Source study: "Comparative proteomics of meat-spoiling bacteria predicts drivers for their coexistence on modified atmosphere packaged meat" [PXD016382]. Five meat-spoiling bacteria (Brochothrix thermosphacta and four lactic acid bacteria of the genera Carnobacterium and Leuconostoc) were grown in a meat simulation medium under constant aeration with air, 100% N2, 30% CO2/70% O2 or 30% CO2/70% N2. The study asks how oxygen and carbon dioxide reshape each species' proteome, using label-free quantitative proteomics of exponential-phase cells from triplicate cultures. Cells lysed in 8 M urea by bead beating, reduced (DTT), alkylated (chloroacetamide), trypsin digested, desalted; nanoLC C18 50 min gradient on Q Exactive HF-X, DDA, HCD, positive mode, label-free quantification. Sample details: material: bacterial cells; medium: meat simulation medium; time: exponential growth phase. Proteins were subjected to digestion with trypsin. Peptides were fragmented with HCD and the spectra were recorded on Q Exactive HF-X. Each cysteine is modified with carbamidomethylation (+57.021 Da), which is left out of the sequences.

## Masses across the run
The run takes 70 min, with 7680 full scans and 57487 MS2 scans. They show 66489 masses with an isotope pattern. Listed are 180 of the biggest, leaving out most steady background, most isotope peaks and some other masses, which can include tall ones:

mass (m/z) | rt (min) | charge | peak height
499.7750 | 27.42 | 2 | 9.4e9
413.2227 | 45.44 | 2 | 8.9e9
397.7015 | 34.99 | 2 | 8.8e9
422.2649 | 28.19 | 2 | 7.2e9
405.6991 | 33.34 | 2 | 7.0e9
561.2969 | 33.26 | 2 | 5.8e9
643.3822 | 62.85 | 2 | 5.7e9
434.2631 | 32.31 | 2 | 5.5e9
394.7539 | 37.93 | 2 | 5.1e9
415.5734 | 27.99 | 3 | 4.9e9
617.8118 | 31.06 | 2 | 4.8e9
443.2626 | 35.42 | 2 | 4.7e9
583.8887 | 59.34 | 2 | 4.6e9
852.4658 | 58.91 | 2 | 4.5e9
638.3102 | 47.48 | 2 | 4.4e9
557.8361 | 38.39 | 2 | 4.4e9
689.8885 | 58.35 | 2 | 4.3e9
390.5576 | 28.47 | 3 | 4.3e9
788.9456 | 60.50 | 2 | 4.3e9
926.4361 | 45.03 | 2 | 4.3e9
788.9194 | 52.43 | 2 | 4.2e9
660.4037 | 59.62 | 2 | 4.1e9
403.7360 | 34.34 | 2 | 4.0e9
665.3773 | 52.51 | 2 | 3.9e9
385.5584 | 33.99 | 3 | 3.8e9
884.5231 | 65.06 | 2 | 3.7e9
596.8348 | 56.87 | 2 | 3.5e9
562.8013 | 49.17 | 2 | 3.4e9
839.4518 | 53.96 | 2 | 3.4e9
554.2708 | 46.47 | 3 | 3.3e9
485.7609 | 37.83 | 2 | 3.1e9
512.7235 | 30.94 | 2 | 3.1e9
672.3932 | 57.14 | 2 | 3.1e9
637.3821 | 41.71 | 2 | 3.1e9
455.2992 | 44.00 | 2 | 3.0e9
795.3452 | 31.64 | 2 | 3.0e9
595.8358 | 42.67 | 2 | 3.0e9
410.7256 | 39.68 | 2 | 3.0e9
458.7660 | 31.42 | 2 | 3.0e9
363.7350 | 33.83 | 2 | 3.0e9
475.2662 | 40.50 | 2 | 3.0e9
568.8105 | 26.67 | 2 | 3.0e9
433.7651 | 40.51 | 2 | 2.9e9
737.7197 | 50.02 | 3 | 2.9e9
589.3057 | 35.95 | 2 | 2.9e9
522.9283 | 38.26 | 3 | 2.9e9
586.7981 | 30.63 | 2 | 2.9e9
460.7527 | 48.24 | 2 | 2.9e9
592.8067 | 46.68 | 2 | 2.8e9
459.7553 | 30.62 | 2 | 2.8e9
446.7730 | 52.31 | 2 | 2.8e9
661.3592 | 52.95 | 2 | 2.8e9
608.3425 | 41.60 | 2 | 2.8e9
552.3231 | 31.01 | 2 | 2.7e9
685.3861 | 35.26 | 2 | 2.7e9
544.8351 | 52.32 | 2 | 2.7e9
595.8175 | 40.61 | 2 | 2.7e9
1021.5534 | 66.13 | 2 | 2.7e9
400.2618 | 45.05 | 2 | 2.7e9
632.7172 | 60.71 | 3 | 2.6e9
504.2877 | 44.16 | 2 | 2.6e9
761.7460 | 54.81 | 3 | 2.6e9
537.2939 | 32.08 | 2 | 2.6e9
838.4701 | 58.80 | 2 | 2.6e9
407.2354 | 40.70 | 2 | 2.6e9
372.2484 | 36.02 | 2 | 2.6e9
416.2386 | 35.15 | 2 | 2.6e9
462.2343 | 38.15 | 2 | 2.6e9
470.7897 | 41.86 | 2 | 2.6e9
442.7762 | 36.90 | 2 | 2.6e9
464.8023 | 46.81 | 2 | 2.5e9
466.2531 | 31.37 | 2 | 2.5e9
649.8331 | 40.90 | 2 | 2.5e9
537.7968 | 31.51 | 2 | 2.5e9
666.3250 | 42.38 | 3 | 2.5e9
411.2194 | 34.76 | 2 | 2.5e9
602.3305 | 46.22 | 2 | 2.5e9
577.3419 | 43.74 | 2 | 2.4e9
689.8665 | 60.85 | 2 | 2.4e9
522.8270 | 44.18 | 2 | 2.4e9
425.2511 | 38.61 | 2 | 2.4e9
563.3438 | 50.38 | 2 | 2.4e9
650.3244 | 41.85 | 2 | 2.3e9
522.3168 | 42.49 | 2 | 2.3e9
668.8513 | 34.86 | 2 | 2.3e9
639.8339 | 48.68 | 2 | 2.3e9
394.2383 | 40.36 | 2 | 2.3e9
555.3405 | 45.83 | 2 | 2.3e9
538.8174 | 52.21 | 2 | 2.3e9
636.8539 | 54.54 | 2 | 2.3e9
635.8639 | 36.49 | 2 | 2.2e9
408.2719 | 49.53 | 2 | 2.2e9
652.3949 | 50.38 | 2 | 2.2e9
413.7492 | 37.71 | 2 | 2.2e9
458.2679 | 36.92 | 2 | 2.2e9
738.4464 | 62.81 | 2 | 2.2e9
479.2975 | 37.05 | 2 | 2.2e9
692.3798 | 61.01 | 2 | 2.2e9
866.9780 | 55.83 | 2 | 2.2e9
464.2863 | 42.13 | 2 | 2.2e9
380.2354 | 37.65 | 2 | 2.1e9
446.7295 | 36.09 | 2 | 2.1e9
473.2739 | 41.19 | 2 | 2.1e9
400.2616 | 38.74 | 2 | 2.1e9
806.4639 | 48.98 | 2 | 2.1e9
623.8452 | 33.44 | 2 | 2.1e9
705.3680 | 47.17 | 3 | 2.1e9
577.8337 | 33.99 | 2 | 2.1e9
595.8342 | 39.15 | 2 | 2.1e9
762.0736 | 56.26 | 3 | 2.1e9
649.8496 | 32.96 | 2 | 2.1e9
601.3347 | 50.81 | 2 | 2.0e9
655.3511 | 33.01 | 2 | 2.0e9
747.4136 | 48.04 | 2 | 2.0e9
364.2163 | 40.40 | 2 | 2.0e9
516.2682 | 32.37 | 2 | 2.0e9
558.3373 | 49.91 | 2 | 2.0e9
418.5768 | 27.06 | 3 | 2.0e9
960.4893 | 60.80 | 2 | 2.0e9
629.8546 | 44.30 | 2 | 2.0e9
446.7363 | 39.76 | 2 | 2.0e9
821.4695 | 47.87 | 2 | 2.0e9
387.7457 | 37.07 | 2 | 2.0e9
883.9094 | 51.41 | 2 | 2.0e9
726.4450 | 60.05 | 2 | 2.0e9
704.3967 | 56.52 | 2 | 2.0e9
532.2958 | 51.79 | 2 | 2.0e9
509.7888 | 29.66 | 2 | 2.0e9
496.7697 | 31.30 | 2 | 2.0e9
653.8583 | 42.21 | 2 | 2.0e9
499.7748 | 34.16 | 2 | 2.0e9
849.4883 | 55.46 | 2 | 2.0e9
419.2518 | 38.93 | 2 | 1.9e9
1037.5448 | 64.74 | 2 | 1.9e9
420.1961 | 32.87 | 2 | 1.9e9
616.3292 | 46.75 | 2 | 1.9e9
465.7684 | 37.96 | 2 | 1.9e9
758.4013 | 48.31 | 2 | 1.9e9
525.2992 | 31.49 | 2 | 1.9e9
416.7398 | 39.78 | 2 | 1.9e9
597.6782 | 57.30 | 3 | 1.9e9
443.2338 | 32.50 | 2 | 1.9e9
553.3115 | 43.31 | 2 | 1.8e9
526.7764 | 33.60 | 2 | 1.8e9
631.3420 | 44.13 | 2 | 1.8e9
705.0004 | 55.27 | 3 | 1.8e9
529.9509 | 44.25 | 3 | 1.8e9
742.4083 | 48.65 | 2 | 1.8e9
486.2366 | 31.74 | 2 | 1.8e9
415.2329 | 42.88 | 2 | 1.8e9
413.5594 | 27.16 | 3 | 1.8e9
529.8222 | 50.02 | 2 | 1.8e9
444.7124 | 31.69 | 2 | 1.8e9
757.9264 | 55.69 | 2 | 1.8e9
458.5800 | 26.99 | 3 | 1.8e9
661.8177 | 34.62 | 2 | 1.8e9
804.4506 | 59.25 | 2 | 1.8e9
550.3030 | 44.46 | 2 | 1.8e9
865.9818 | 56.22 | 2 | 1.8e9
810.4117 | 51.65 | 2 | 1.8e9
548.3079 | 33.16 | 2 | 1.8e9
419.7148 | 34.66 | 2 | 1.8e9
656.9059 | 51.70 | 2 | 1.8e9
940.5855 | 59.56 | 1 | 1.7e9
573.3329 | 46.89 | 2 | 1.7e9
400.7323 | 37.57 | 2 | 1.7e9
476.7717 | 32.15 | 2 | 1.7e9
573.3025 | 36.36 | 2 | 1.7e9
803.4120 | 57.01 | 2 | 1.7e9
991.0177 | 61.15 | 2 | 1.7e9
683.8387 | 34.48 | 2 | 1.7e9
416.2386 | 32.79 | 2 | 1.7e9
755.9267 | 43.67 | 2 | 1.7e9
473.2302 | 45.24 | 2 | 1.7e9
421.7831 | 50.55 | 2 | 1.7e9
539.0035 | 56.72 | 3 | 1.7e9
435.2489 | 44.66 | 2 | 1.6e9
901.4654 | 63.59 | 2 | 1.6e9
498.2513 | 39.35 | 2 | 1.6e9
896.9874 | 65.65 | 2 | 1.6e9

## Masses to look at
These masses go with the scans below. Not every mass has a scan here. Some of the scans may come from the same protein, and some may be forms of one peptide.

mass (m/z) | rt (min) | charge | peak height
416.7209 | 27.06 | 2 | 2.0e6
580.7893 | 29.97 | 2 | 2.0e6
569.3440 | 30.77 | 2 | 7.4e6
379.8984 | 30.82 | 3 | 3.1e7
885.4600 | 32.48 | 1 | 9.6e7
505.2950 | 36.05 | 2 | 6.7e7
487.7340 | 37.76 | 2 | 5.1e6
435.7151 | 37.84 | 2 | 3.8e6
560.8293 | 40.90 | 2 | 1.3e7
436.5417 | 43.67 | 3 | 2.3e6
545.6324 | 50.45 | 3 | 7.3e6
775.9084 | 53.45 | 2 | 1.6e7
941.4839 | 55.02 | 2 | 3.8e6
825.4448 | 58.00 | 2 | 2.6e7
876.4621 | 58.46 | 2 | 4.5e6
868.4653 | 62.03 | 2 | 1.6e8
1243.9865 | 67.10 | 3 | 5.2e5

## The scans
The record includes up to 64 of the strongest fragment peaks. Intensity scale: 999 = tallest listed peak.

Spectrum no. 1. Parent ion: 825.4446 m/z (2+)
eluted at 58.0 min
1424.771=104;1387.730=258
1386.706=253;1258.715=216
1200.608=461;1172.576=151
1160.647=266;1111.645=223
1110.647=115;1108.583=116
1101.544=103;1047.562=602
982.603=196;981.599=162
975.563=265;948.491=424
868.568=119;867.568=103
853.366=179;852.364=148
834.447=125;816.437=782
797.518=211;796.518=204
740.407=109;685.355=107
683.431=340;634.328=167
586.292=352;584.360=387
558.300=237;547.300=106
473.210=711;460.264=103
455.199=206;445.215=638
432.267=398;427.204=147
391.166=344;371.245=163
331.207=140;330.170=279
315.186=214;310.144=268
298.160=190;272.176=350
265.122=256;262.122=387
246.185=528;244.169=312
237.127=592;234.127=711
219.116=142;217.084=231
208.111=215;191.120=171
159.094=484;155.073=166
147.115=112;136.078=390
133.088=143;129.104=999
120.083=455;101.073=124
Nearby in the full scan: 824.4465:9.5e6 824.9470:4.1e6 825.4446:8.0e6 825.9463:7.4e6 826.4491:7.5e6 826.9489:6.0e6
Peptide: QPTYIVNSLSDWKV (confident)
Source protein: TIGR01457 family HAD-type hydrolase (CNY62_08355, A0A1D2K067)
Matched peaks:
246.185  y2+ +KV
432.267  y3+ +W
547.300  y4+ +D
634.328  y5+ +S
834.447  y7+ +SL
948.491  y8+ +N
1047.562  y9+ +V
1160.647  y10+ +I
1424.771  y12+ +TY
816.437  b7+
208.111  b2-H2O+
310.144  b3-NH3+
473.210  b4-NH3+
586.292  b5-NH3+
1200.608  b11-H2O+
101.073  a1+
136.078  imm. Y
159.094  imm. W

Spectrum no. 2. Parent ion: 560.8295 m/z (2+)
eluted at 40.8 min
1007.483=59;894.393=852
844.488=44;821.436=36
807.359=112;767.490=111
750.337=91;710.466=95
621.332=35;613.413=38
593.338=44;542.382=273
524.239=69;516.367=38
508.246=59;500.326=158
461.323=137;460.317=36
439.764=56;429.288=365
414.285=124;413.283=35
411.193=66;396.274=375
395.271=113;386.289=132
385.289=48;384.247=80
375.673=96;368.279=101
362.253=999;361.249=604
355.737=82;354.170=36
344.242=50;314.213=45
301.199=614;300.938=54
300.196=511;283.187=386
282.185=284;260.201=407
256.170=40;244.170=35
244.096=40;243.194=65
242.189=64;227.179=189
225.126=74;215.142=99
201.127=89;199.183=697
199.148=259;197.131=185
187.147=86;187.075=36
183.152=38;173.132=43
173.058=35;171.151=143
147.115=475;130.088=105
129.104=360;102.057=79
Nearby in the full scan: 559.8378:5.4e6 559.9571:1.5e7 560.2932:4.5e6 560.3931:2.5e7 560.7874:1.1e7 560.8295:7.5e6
Peptide: (pyro)-QIEGPLAPGKK (confident)
Source protein: Orotate phosphoribosyltransferase (pyrE, A0A1D2LXV8)
Matched peaks:
147.115  y1+ +K
429.288  y4+ +PGK
500.326  y5+ +A
613.413  y6+ +L
710.466  y7+ +P
355.737  y7++
767.490  y8+ +G
384.247  y8++
225.126  b2+ +(pyro)-QI
354.170  b3+ +E
411.193  b4+ +G
508.246  b5+ +P
621.332  b6+ +L
129.104  y1-H2O+
130.088  y1-NH3+
439.764  y9-H2O++
197.131  a2+
593.338  a6+
102.057  imm. E
Looks chimeric with: IISGPEMMSR (2+, m/z 560.79): b2+ 227.179, b3+ 314.213, y4+ 524.239, y6+ 750.337, y7+ 807.359, y8+ 894.393, y9+ 1007.483

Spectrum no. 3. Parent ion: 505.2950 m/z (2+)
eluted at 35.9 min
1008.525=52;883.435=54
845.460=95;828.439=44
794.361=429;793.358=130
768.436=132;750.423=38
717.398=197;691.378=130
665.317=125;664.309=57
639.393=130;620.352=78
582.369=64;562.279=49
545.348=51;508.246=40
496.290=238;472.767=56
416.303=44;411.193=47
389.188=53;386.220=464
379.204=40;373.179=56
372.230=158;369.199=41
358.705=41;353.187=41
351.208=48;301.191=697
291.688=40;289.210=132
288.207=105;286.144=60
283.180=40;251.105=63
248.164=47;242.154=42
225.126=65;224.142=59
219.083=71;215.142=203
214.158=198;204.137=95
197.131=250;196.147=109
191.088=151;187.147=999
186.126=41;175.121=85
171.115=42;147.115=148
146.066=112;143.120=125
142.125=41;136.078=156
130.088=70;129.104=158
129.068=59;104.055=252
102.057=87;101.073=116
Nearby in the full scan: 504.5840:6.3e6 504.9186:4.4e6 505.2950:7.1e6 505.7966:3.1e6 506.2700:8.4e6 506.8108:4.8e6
Peptide: QIEGPLAPGK (confident)
Source protein: Orotate phosphoribosyltransferase (pyrE, A0A1D2LXV8)
Matched peaks:
147.115  y1+ +K
204.137  y2+ +G
301.191  y3+ +P
372.230  y4+ +A
582.369  y6+ +PL
291.688  y6++
639.393  y7+ +G
768.436  y8+ +E
242.154  b2+ +QI
129.104  y1-H2O+
130.088  y1-NH3+
186.126  y2-H2O+
283.180  y3-H2O+
750.423  y8-H2O+
224.142  b2-H2O+
225.126  b2-NH3+
353.187  b3-H2O+
411.193  b4-NH3+
508.246  b5-NH3+
620.352  b6-H2O+
845.460  b9-H2O+
101.073  a1+
214.158  a2+
496.290  parent-H2O++
102.057  imm. E

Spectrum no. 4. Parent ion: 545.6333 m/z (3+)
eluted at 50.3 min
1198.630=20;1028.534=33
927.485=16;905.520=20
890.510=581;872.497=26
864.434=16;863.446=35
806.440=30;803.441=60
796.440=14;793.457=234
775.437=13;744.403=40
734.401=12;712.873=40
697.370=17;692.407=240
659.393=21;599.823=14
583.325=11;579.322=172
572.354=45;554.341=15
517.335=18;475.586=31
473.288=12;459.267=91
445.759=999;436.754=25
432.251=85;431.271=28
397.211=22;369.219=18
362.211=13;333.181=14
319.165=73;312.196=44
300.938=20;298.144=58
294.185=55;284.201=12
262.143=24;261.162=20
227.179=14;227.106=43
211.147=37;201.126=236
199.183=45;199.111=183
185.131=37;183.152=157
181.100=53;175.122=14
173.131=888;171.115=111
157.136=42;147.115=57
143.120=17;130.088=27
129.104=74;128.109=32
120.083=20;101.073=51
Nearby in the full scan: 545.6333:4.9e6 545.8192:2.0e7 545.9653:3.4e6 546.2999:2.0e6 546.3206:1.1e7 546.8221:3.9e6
Peptide: PIPEAVTMVNHLADK (fairly confident)
Source protein: TIGR01457 family HAD-type hydrolase (CNY62_08355, A0A1D2K067)
Matched peaks:
147.115  y1+ +K
262.143  y2+ +D
333.181  y3+ +A
583.325  y5+ +HL
697.370  y6+ +N
796.440  y7+ +V
927.485  y8+ +M
1028.534  y9+ +T
1198.630  y11+ +AV
599.823  y11++
712.873  y13++ +PE
475.586  y13+++
211.147  b2+ +PI
129.104  y1-H2O+
130.088  y1-NH3+
183.152  a2+

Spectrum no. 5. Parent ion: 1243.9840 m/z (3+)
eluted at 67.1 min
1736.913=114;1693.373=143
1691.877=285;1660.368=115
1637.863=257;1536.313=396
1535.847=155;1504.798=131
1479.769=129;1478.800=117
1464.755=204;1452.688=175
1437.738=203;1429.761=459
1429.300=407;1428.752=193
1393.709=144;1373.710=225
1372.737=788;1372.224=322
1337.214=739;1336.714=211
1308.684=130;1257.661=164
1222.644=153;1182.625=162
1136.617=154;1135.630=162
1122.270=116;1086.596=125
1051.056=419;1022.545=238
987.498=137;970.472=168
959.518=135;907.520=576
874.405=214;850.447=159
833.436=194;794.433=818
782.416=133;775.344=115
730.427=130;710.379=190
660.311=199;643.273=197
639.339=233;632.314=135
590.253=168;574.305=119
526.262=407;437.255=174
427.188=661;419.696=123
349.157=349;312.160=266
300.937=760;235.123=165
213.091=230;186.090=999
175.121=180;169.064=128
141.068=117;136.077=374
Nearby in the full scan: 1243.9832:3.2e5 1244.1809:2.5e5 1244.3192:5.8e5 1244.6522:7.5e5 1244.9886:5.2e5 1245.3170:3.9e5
Peptide: ANYPDVDVIAGTATAGIPHAAFIAEELDLPM(ox)IYVR (fairly confident)
Source protein: Orotate phosphoribosyltransferase (pyrE, A0A1D2LXV8)
Matched peaks:
175.121  y1+ +R
437.255  y3+ +YV
794.433  y6+ +PM(ox)I
907.520  y7+ +L
1022.545  y8+ +D
1135.630  y9+ +L
1393.709  y11+ +EE
1464.755  y12+ +A
1051.056  y18++
1257.661  y23++
1336.714  y25++ +GT
1372.224  y26++ +A
1428.752  y27++ +I
186.090  b2+ +AN
349.157  b3+ +Y
660.311  b6+ +PDV
775.344  b7+ +D
874.405  b8+ +V
987.498  b9+ +I
169.064  b2-NH3+
643.273  b6-NH3+
970.472  b9-NH3+
632.314  a6+
1222.644  parent-CH4SO+++
312.160  internal PDV
427.188  internal PDVD
639.339  internal PDVDVI
136.077  imm. Y
1372.737  y26++ 13C

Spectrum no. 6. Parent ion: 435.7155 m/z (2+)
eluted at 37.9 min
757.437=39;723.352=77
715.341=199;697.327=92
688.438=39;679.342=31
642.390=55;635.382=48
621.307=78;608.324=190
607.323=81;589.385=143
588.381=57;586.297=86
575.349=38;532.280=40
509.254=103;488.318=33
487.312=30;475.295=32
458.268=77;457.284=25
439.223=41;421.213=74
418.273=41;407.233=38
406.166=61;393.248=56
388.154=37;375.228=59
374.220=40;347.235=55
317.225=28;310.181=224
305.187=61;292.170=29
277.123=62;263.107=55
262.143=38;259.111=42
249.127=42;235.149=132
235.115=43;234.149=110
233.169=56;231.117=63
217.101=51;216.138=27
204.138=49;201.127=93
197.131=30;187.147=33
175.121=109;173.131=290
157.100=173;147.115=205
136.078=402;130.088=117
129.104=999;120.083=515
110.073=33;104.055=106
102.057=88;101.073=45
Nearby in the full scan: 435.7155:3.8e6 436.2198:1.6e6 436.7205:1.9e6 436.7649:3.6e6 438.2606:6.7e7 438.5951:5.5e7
Peptide: FDVGNYR (fairly confident)
Source protein: Glycerophosphodiester phosphodiesterase (CNY62_12165, A0A1D2K7A2)
Matched peaks:
175.121  y1+ +R
509.254  y4+ +GNY
608.324  y5+ +V
723.352  y6+ +D
263.107  b2+ +FD
120.083  imm. F
136.078  imm. Y

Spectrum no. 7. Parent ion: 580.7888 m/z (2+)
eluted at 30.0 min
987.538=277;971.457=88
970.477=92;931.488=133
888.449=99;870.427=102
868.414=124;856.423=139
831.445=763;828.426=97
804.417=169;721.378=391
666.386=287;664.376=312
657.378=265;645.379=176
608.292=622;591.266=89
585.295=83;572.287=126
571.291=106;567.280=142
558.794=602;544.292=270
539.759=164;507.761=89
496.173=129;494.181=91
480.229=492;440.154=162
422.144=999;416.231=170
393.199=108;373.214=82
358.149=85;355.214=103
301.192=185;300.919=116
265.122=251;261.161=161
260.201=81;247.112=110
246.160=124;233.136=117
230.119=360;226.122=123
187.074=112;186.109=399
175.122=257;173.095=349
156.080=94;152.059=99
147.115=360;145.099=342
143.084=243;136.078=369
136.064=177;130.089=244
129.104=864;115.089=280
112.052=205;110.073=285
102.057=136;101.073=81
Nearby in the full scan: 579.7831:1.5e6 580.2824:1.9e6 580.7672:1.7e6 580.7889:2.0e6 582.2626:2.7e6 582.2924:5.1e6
Peptide: unassigned

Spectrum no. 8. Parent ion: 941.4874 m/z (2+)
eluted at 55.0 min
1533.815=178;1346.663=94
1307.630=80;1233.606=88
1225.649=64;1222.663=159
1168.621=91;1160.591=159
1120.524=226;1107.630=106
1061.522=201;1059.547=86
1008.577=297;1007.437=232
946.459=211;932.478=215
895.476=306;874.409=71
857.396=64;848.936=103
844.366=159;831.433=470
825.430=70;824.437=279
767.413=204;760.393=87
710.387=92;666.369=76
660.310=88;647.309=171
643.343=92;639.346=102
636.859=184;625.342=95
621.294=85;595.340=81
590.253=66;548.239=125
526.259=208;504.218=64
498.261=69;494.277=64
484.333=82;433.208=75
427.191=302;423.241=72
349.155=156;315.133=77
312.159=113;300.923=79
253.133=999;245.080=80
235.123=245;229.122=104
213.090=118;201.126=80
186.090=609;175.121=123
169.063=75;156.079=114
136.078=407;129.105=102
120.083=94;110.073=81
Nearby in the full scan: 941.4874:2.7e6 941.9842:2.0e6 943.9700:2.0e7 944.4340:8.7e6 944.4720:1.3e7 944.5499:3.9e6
Relative to scan 5, the neutral mass is about 1847.97 Da lighter. Recurring here: scan 5's b2+, b3+, b6+ and b8+.
Peptide: ANYPDVDVIAGTATAGIPH (confident)
Source protein: Orotate phosphoribosyltransferase (pyrE, A0A1D2LXV8)
Matched peaks:
156.079  y1+ +H
253.133  y2+ +P
423.241  y4+ +GI
494.277  y5+ +A
666.369  y7+ +AT
767.413  y8+ +T
824.437  y9+ +G
895.476  y10+ +A
1107.630  y12+ +VI
1222.663  y13+ +D
1533.815  y16+ +PDV
848.936  y17++ +Y
186.090  b2+ +AN
349.155  b3+ +Y
660.310  b6+ +PDV
874.409  b8+ +DV
235.123  y2-H2O+
169.063  b2-NH3+
932.478  parent-H2O++
213.090  internal PD
312.159  internal PDV
427.191  internal PDVD
526.259  internal PDVDV
639.346  internal PDVDVI
110.073  imm. H
136.078  imm. Y

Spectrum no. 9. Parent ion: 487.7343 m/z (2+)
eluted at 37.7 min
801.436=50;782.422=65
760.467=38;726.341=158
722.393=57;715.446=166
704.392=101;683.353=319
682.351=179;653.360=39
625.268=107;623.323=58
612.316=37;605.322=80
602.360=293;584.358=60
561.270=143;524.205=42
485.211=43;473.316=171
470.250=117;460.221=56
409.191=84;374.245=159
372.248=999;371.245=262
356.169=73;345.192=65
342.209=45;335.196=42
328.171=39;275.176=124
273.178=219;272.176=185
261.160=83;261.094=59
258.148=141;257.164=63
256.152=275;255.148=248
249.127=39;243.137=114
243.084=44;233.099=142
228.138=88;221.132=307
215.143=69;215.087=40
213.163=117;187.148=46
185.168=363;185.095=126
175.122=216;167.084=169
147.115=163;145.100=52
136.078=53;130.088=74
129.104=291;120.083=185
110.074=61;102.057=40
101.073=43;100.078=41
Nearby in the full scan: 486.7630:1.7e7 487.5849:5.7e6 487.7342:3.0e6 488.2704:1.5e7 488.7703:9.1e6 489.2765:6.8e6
Peptide: TFSDTFEK (leaning)
Source protein: N-acetyltransferase (CNY62_03080, A0A1D2LWG5), if the peptide is right
Matched peaks:
147.115  y1+ +K
726.341  y6+
249.127  b2+ +TF
130.088  y1-NH3+
258.148  y2-H2O+
221.132  a2+
120.083  imm. F

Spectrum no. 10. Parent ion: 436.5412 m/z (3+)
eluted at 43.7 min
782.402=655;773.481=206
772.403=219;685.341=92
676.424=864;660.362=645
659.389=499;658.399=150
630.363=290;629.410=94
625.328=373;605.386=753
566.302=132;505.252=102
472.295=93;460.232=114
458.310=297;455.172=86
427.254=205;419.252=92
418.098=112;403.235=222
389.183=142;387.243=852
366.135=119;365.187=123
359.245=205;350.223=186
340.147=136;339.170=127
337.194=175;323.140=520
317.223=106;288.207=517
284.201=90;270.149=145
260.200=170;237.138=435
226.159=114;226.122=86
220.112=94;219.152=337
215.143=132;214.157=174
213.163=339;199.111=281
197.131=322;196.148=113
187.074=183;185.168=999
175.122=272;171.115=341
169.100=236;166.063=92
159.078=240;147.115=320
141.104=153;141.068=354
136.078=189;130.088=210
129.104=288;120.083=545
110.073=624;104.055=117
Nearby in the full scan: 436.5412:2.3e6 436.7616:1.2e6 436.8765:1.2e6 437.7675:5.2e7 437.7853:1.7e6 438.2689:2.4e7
Peptide: ADAMHPPFYMK (confident)
Source protein: Glycerophosphodiester phosphodiesterase (CNY62_12165, A0A1D2K7A2)
Matched peaks:
147.115  y1+ +K
685.341  y5+
782.402  y6+ +P
460.232  y7++ +H
187.074  b2+ +AD
129.104  y1-H2O+
130.088  y1-NH3+
159.078  a2+
104.055  imm. M
110.073  imm. H
120.083  imm. F
136.078  imm. Y

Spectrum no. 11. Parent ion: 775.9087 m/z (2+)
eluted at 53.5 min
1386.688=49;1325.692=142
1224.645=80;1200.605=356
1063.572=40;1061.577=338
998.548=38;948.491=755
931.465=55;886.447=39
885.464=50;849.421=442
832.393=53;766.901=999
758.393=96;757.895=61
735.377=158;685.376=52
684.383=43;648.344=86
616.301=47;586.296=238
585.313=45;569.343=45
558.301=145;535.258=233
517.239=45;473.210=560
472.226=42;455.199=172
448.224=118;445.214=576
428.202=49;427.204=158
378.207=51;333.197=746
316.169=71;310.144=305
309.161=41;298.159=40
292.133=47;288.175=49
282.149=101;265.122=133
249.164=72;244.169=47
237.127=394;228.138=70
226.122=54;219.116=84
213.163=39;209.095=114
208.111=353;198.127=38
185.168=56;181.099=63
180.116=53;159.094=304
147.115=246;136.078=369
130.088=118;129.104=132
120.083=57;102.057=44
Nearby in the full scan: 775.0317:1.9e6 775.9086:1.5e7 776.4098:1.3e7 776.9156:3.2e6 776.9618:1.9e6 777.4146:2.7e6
Compared with scan 1, this peptide measures about 99.07 Da lighter. Shifted by that mass: scan 1's y2+ to 147.115 (y1+ here), y3+ to 333.197 (y2+ here), y4+ to 448.224 (y3+ here), y5+ to 535.258 (y4+ here), y7+ to 735.377 (y6+ here).
Peptide: QPTYIVNSLSDWK (confident)
Source protein: TIGR01457 family HAD-type hydrolase (CNY62_08355, A0A1D2K067)
Matched peaks:
147.115  y1+ +K
333.197  y2+ +W
448.224  y3+ +D
535.258  y4+ +S
648.344  y5+ +L
735.377  y6+ +S
849.421  y7+ +N
948.491  y8+ +V
1061.577  y9+ +I
1224.645  y10+ +Y
1325.692  y11+ +T
226.122  b2+ +QP
129.104  y1-H2O+
130.088  y1-NH3+
316.169  y2-NH3+
832.393  y7-NH3+
931.465  y8-NH3+
208.111  b2-H2O+
209.095  b2-NH3+
309.161  b3-H2O+
310.144  b3-NH3+
472.226  b4-H2O+
473.210  b4-NH3+
585.313  b5-H2O+
586.296  b5-NH3+
684.383  b6-H2O+
885.464  b8-H2O+
886.447  b8-NH3+
998.548  b9-H2O+
1200.605  b11-H2O+
1386.688  b12-H2O+
198.127  a2+
766.901  parent-H2O++
185.168  internal IV-CO
213.163  internal IV
237.127  internal TY-CO
265.122  internal TY
378.207  internal TYI
136.078  imm. Y
159.094  imm. W

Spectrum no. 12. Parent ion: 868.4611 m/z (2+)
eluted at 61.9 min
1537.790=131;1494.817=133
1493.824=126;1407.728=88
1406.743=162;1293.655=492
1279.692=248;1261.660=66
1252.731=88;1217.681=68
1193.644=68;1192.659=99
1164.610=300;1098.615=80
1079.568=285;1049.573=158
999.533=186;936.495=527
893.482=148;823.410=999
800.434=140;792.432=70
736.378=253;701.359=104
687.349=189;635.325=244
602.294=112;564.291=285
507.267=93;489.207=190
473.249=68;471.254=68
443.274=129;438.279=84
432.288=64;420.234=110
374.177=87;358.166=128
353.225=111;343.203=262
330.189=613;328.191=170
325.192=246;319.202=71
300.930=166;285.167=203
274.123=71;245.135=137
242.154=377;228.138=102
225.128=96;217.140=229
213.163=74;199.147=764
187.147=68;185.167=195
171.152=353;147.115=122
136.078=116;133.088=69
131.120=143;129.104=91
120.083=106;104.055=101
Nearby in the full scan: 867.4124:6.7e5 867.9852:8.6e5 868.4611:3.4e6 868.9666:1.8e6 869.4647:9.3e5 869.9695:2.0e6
Peptide: VVMIEDLISTAGSCLK (confident)
Source protein: Orotate phosphoribosyltransferase (pyrE, A0A1D2LXV8)
Matched peaks:
147.115  y1+ +K
420.234  y3+ +CL
507.267  y4+ +S
564.291  y5+ +G
635.325  y6+ +A
736.378  y7+ +T
823.410  y8+ +S
936.495  y9+ +I
1049.573  y10+ +L
1164.610  y11+ +D
1293.655  y12+ +E
1406.743  y13+ +I
1537.790  y14+ +M
199.147  b2+ +VV
330.189  b3+ +M
443.274  b4+ +I
687.349  b6+ +ED
800.434  b7+ +L
129.104  y1-H2O+
171.152  a2+
217.140  internal MI-CO
245.135  internal MI
358.166  internal IED
471.254  internal IEDL
473.249  internal VMIE
489.207  internal MIED
104.055  imm. M

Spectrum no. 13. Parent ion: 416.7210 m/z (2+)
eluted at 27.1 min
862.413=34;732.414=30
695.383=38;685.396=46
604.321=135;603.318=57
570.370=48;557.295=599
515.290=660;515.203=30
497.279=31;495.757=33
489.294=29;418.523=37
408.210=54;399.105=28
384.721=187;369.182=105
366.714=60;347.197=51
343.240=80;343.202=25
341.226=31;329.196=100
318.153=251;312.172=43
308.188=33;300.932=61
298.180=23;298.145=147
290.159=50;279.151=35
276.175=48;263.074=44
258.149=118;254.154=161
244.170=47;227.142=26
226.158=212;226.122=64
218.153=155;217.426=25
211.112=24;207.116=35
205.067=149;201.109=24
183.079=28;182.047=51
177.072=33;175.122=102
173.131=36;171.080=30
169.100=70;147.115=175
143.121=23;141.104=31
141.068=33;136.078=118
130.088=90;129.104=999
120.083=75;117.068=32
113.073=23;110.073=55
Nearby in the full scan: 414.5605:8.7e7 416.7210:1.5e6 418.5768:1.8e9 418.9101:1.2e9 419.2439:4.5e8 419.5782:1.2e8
Peptide: M(ox)GIPAEAK (confident)
Source protein: TIGR01457 family HAD-type hydrolase (CNY62_08355, A0A1D2K067)
Matched peaks:
147.115  y1+ +K
218.153  y2+ +A
347.197  y3+ +E
515.290  y5+ +PA
258.149  y5++
685.396  y7+ +GI
343.202  y7++
205.067  b2+ +M(ox)G
318.153  b3+ +I
129.104  y1-H2O+
130.088  y1-NH3+
201.109  y4-NH3++
497.279  y5-H2O+
141.068  b2-CH4SO+
254.154  b3-CH4SO+
177.072  a2+
290.159  a3+
384.721  parent-CH4SO++
408.210  parent-NH3++
298.145  internal PAE
369.182  internal PAEA

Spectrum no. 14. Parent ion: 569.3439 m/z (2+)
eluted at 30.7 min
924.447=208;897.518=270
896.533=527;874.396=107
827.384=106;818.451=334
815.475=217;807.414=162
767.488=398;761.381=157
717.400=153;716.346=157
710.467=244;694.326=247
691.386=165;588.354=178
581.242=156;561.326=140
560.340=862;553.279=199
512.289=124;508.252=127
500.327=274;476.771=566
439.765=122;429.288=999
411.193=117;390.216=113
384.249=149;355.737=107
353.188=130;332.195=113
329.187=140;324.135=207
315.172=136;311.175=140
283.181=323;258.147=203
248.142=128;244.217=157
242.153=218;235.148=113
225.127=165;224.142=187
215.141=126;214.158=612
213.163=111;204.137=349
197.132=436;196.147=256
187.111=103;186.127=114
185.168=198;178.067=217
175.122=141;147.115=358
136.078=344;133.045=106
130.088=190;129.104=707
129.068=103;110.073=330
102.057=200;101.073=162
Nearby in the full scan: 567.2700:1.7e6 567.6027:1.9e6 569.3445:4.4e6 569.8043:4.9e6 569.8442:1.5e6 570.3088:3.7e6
Relative to scan 2, the neutral mass is about 17.03 Da heavier. Shared peaks include scan 2's y1+, y4+, y5+, y7+, y7++, y8+ and y8++. Shifted by that mass: that scan's b2+ to 242.153.
Peptide: QIEGPLAPGKK (fairly confident)
Source protein: Orotate phosphoribosyltransferase (pyrE, A0A1D2LXV8)
Matched peaks:
147.115  y1+ +K
429.288  y4+ +PGK
500.327  y5+ +A
710.467  y7+ +PL
355.737  y7++
767.488  y8+ +G
384.249  y8++
896.533  y9+ +E
242.153  b2+ +QI
129.104  y1-H2O+
130.088  y1-NH3+
439.765  y9-H2O++
224.142  b2-H2O+
225.127  b2-NH3+
353.188  b3-H2O+
411.193  b4-NH3+
508.252  b5-NH3+
691.386  b7-H2O+
101.073  a1+
214.158  a2+
560.340  parent-H2O++
283.181  internal PGK
102.057  imm. E
Looks chimeric with: DAHEQLLQGK (2+, m/z 569.81): y2+ 204.137, b3+ 324.135, y3+ 332.195, b5+ 581.242, b6+ 694.326, b7+ 807.414, y7+ 815.475

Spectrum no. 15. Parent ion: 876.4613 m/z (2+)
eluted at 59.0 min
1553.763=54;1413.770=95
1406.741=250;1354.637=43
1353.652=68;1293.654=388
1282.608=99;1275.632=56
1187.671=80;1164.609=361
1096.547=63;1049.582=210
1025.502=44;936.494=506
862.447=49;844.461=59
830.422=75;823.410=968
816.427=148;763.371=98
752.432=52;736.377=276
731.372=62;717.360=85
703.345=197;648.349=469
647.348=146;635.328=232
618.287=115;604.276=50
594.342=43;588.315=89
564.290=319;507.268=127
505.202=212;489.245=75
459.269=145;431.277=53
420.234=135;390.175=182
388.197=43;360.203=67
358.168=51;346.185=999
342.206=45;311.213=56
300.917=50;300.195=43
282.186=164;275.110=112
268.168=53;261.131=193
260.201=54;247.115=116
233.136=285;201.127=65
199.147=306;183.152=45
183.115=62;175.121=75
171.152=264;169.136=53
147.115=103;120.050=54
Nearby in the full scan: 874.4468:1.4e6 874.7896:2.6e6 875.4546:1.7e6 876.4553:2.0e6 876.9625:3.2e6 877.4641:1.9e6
Relative to scan 12, the neutral mass is about 16.00 Da heavier. Shared peaks include scan 12's y6+, y7+, y8+, y9+, y10+, y11+, y12+ and y13+. Shifted by that mass: scan 12's b3+ to 346.185, b4+ to 459.269, b6+ to 703.345, b7+ to 816.427.
Peptide: VVM(ox)IEDLISTAGSCLK (confident)
Source protein: Orotate phosphoribosyltransferase (pyrE, A0A1D2LXV8)
Matched peaks:
147.115  y1+ +K
260.201  y2+ +L
420.234  y3+ +C
507.268  y4+ +S
564.290  y5+ +G
635.328  y6+ +A
736.377  y7+ +T
823.410  y8+ +S
936.494  y9+ +I
1049.582  y10+ +L
1164.609  y11+ +D
1293.654  y12+ +E
1406.741  y13+ +I
199.147  b2+ +VV
346.185  b3+ +M(ox)
459.269  b4+ +I
588.315  b5+ +E
703.345  b6+ +D
816.427  b7+ +L
282.186  b3-CH4SO+
752.432  b7-CH4SO+
171.152  a2+
431.277  a4+
844.461  parent-CH4SO++
183.115  internal IS-H2O
201.127  internal IS
233.136  internal M(ox)I-CO
247.115  internal VM(ox)
261.131  internal M(ox)I
342.206  internal DLI
358.168  internal IED
360.203  internal VM(ox)I
390.175  internal M(ox)IE
489.245  internal VM(ox)IE
505.202  internal M(ox)IED

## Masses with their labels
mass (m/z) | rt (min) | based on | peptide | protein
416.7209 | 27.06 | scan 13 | M(ox)GIPAEAK | TIGR01457 family HAD-type hydrolase (A0A1D2K067)
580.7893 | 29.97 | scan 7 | unknown | -
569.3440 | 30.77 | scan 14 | QIEGPLAPGKK | pyrE
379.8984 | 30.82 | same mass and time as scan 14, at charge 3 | QIEGPLAPGKK | pyrE
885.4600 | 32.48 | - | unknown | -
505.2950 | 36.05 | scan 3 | QIEGPLAPGK | pyrE
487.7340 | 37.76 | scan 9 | TFSDTFEK (uncertain) | N-acetyltransferase (A0A1D2LWG5), if the peptide is right
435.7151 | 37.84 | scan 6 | FDVGNYR | Glycerophosphodiester phosphodiesterase (A0A1D2K7A2)
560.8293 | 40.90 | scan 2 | (pyro)-QIEGPLAPGKK | pyrE
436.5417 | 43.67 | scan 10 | ADAMHPPFYMK | Glycerophosphodiester phosphodiesterase (A0A1D2K7A2)
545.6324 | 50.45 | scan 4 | PIPEAVTMVNHLADK | TIGR01457 family HAD-type hydrolase (A0A1D2K067)
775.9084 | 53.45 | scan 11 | QPTYIVNSLSDWK | TIGR01457 family HAD-type hydrolase (A0A1D2K067)
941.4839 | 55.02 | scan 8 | ANYPDVDVIAGTATAGIPH | pyrE
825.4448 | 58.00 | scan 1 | QPTYIVNSLSDWKV | TIGR01457 family HAD-type hydrolase (A0A1D2K067)
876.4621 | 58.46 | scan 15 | VVM(ox)IEDLISTAGSCLK | pyrE
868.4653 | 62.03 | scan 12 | VVMIEDLISTAGSCLK | pyrE
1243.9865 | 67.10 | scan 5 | ANYPDVDVIAGTATAGIPHAAFIAEELDLPM(ox)IYVR | pyrE

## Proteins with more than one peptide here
- Scans 1, 4, 11 and 13: 4 peptides of TIGR01457 family HAD-type hydrolase (CNY62_08355, A0A1D2K067). These scans cover residues 21-35, 60-67 and 241-254 of its 254 residues.
- Scans 2, 3, 5, 8, 12, 14 and 15: 5 peptides of Orotate phosphoribosyltransferase (pyrE, A0A1D2LXV8). These scans cover residues 62-96 and 107-133 of its 209 residues.
- Scans 6 and 10: 2 peptides of Glycerophosphodiester phosphodiesterase (CNY62_12165, A0A1D2K7A2). These scans cover residues 74-80 and 176-186 of its 243 residues.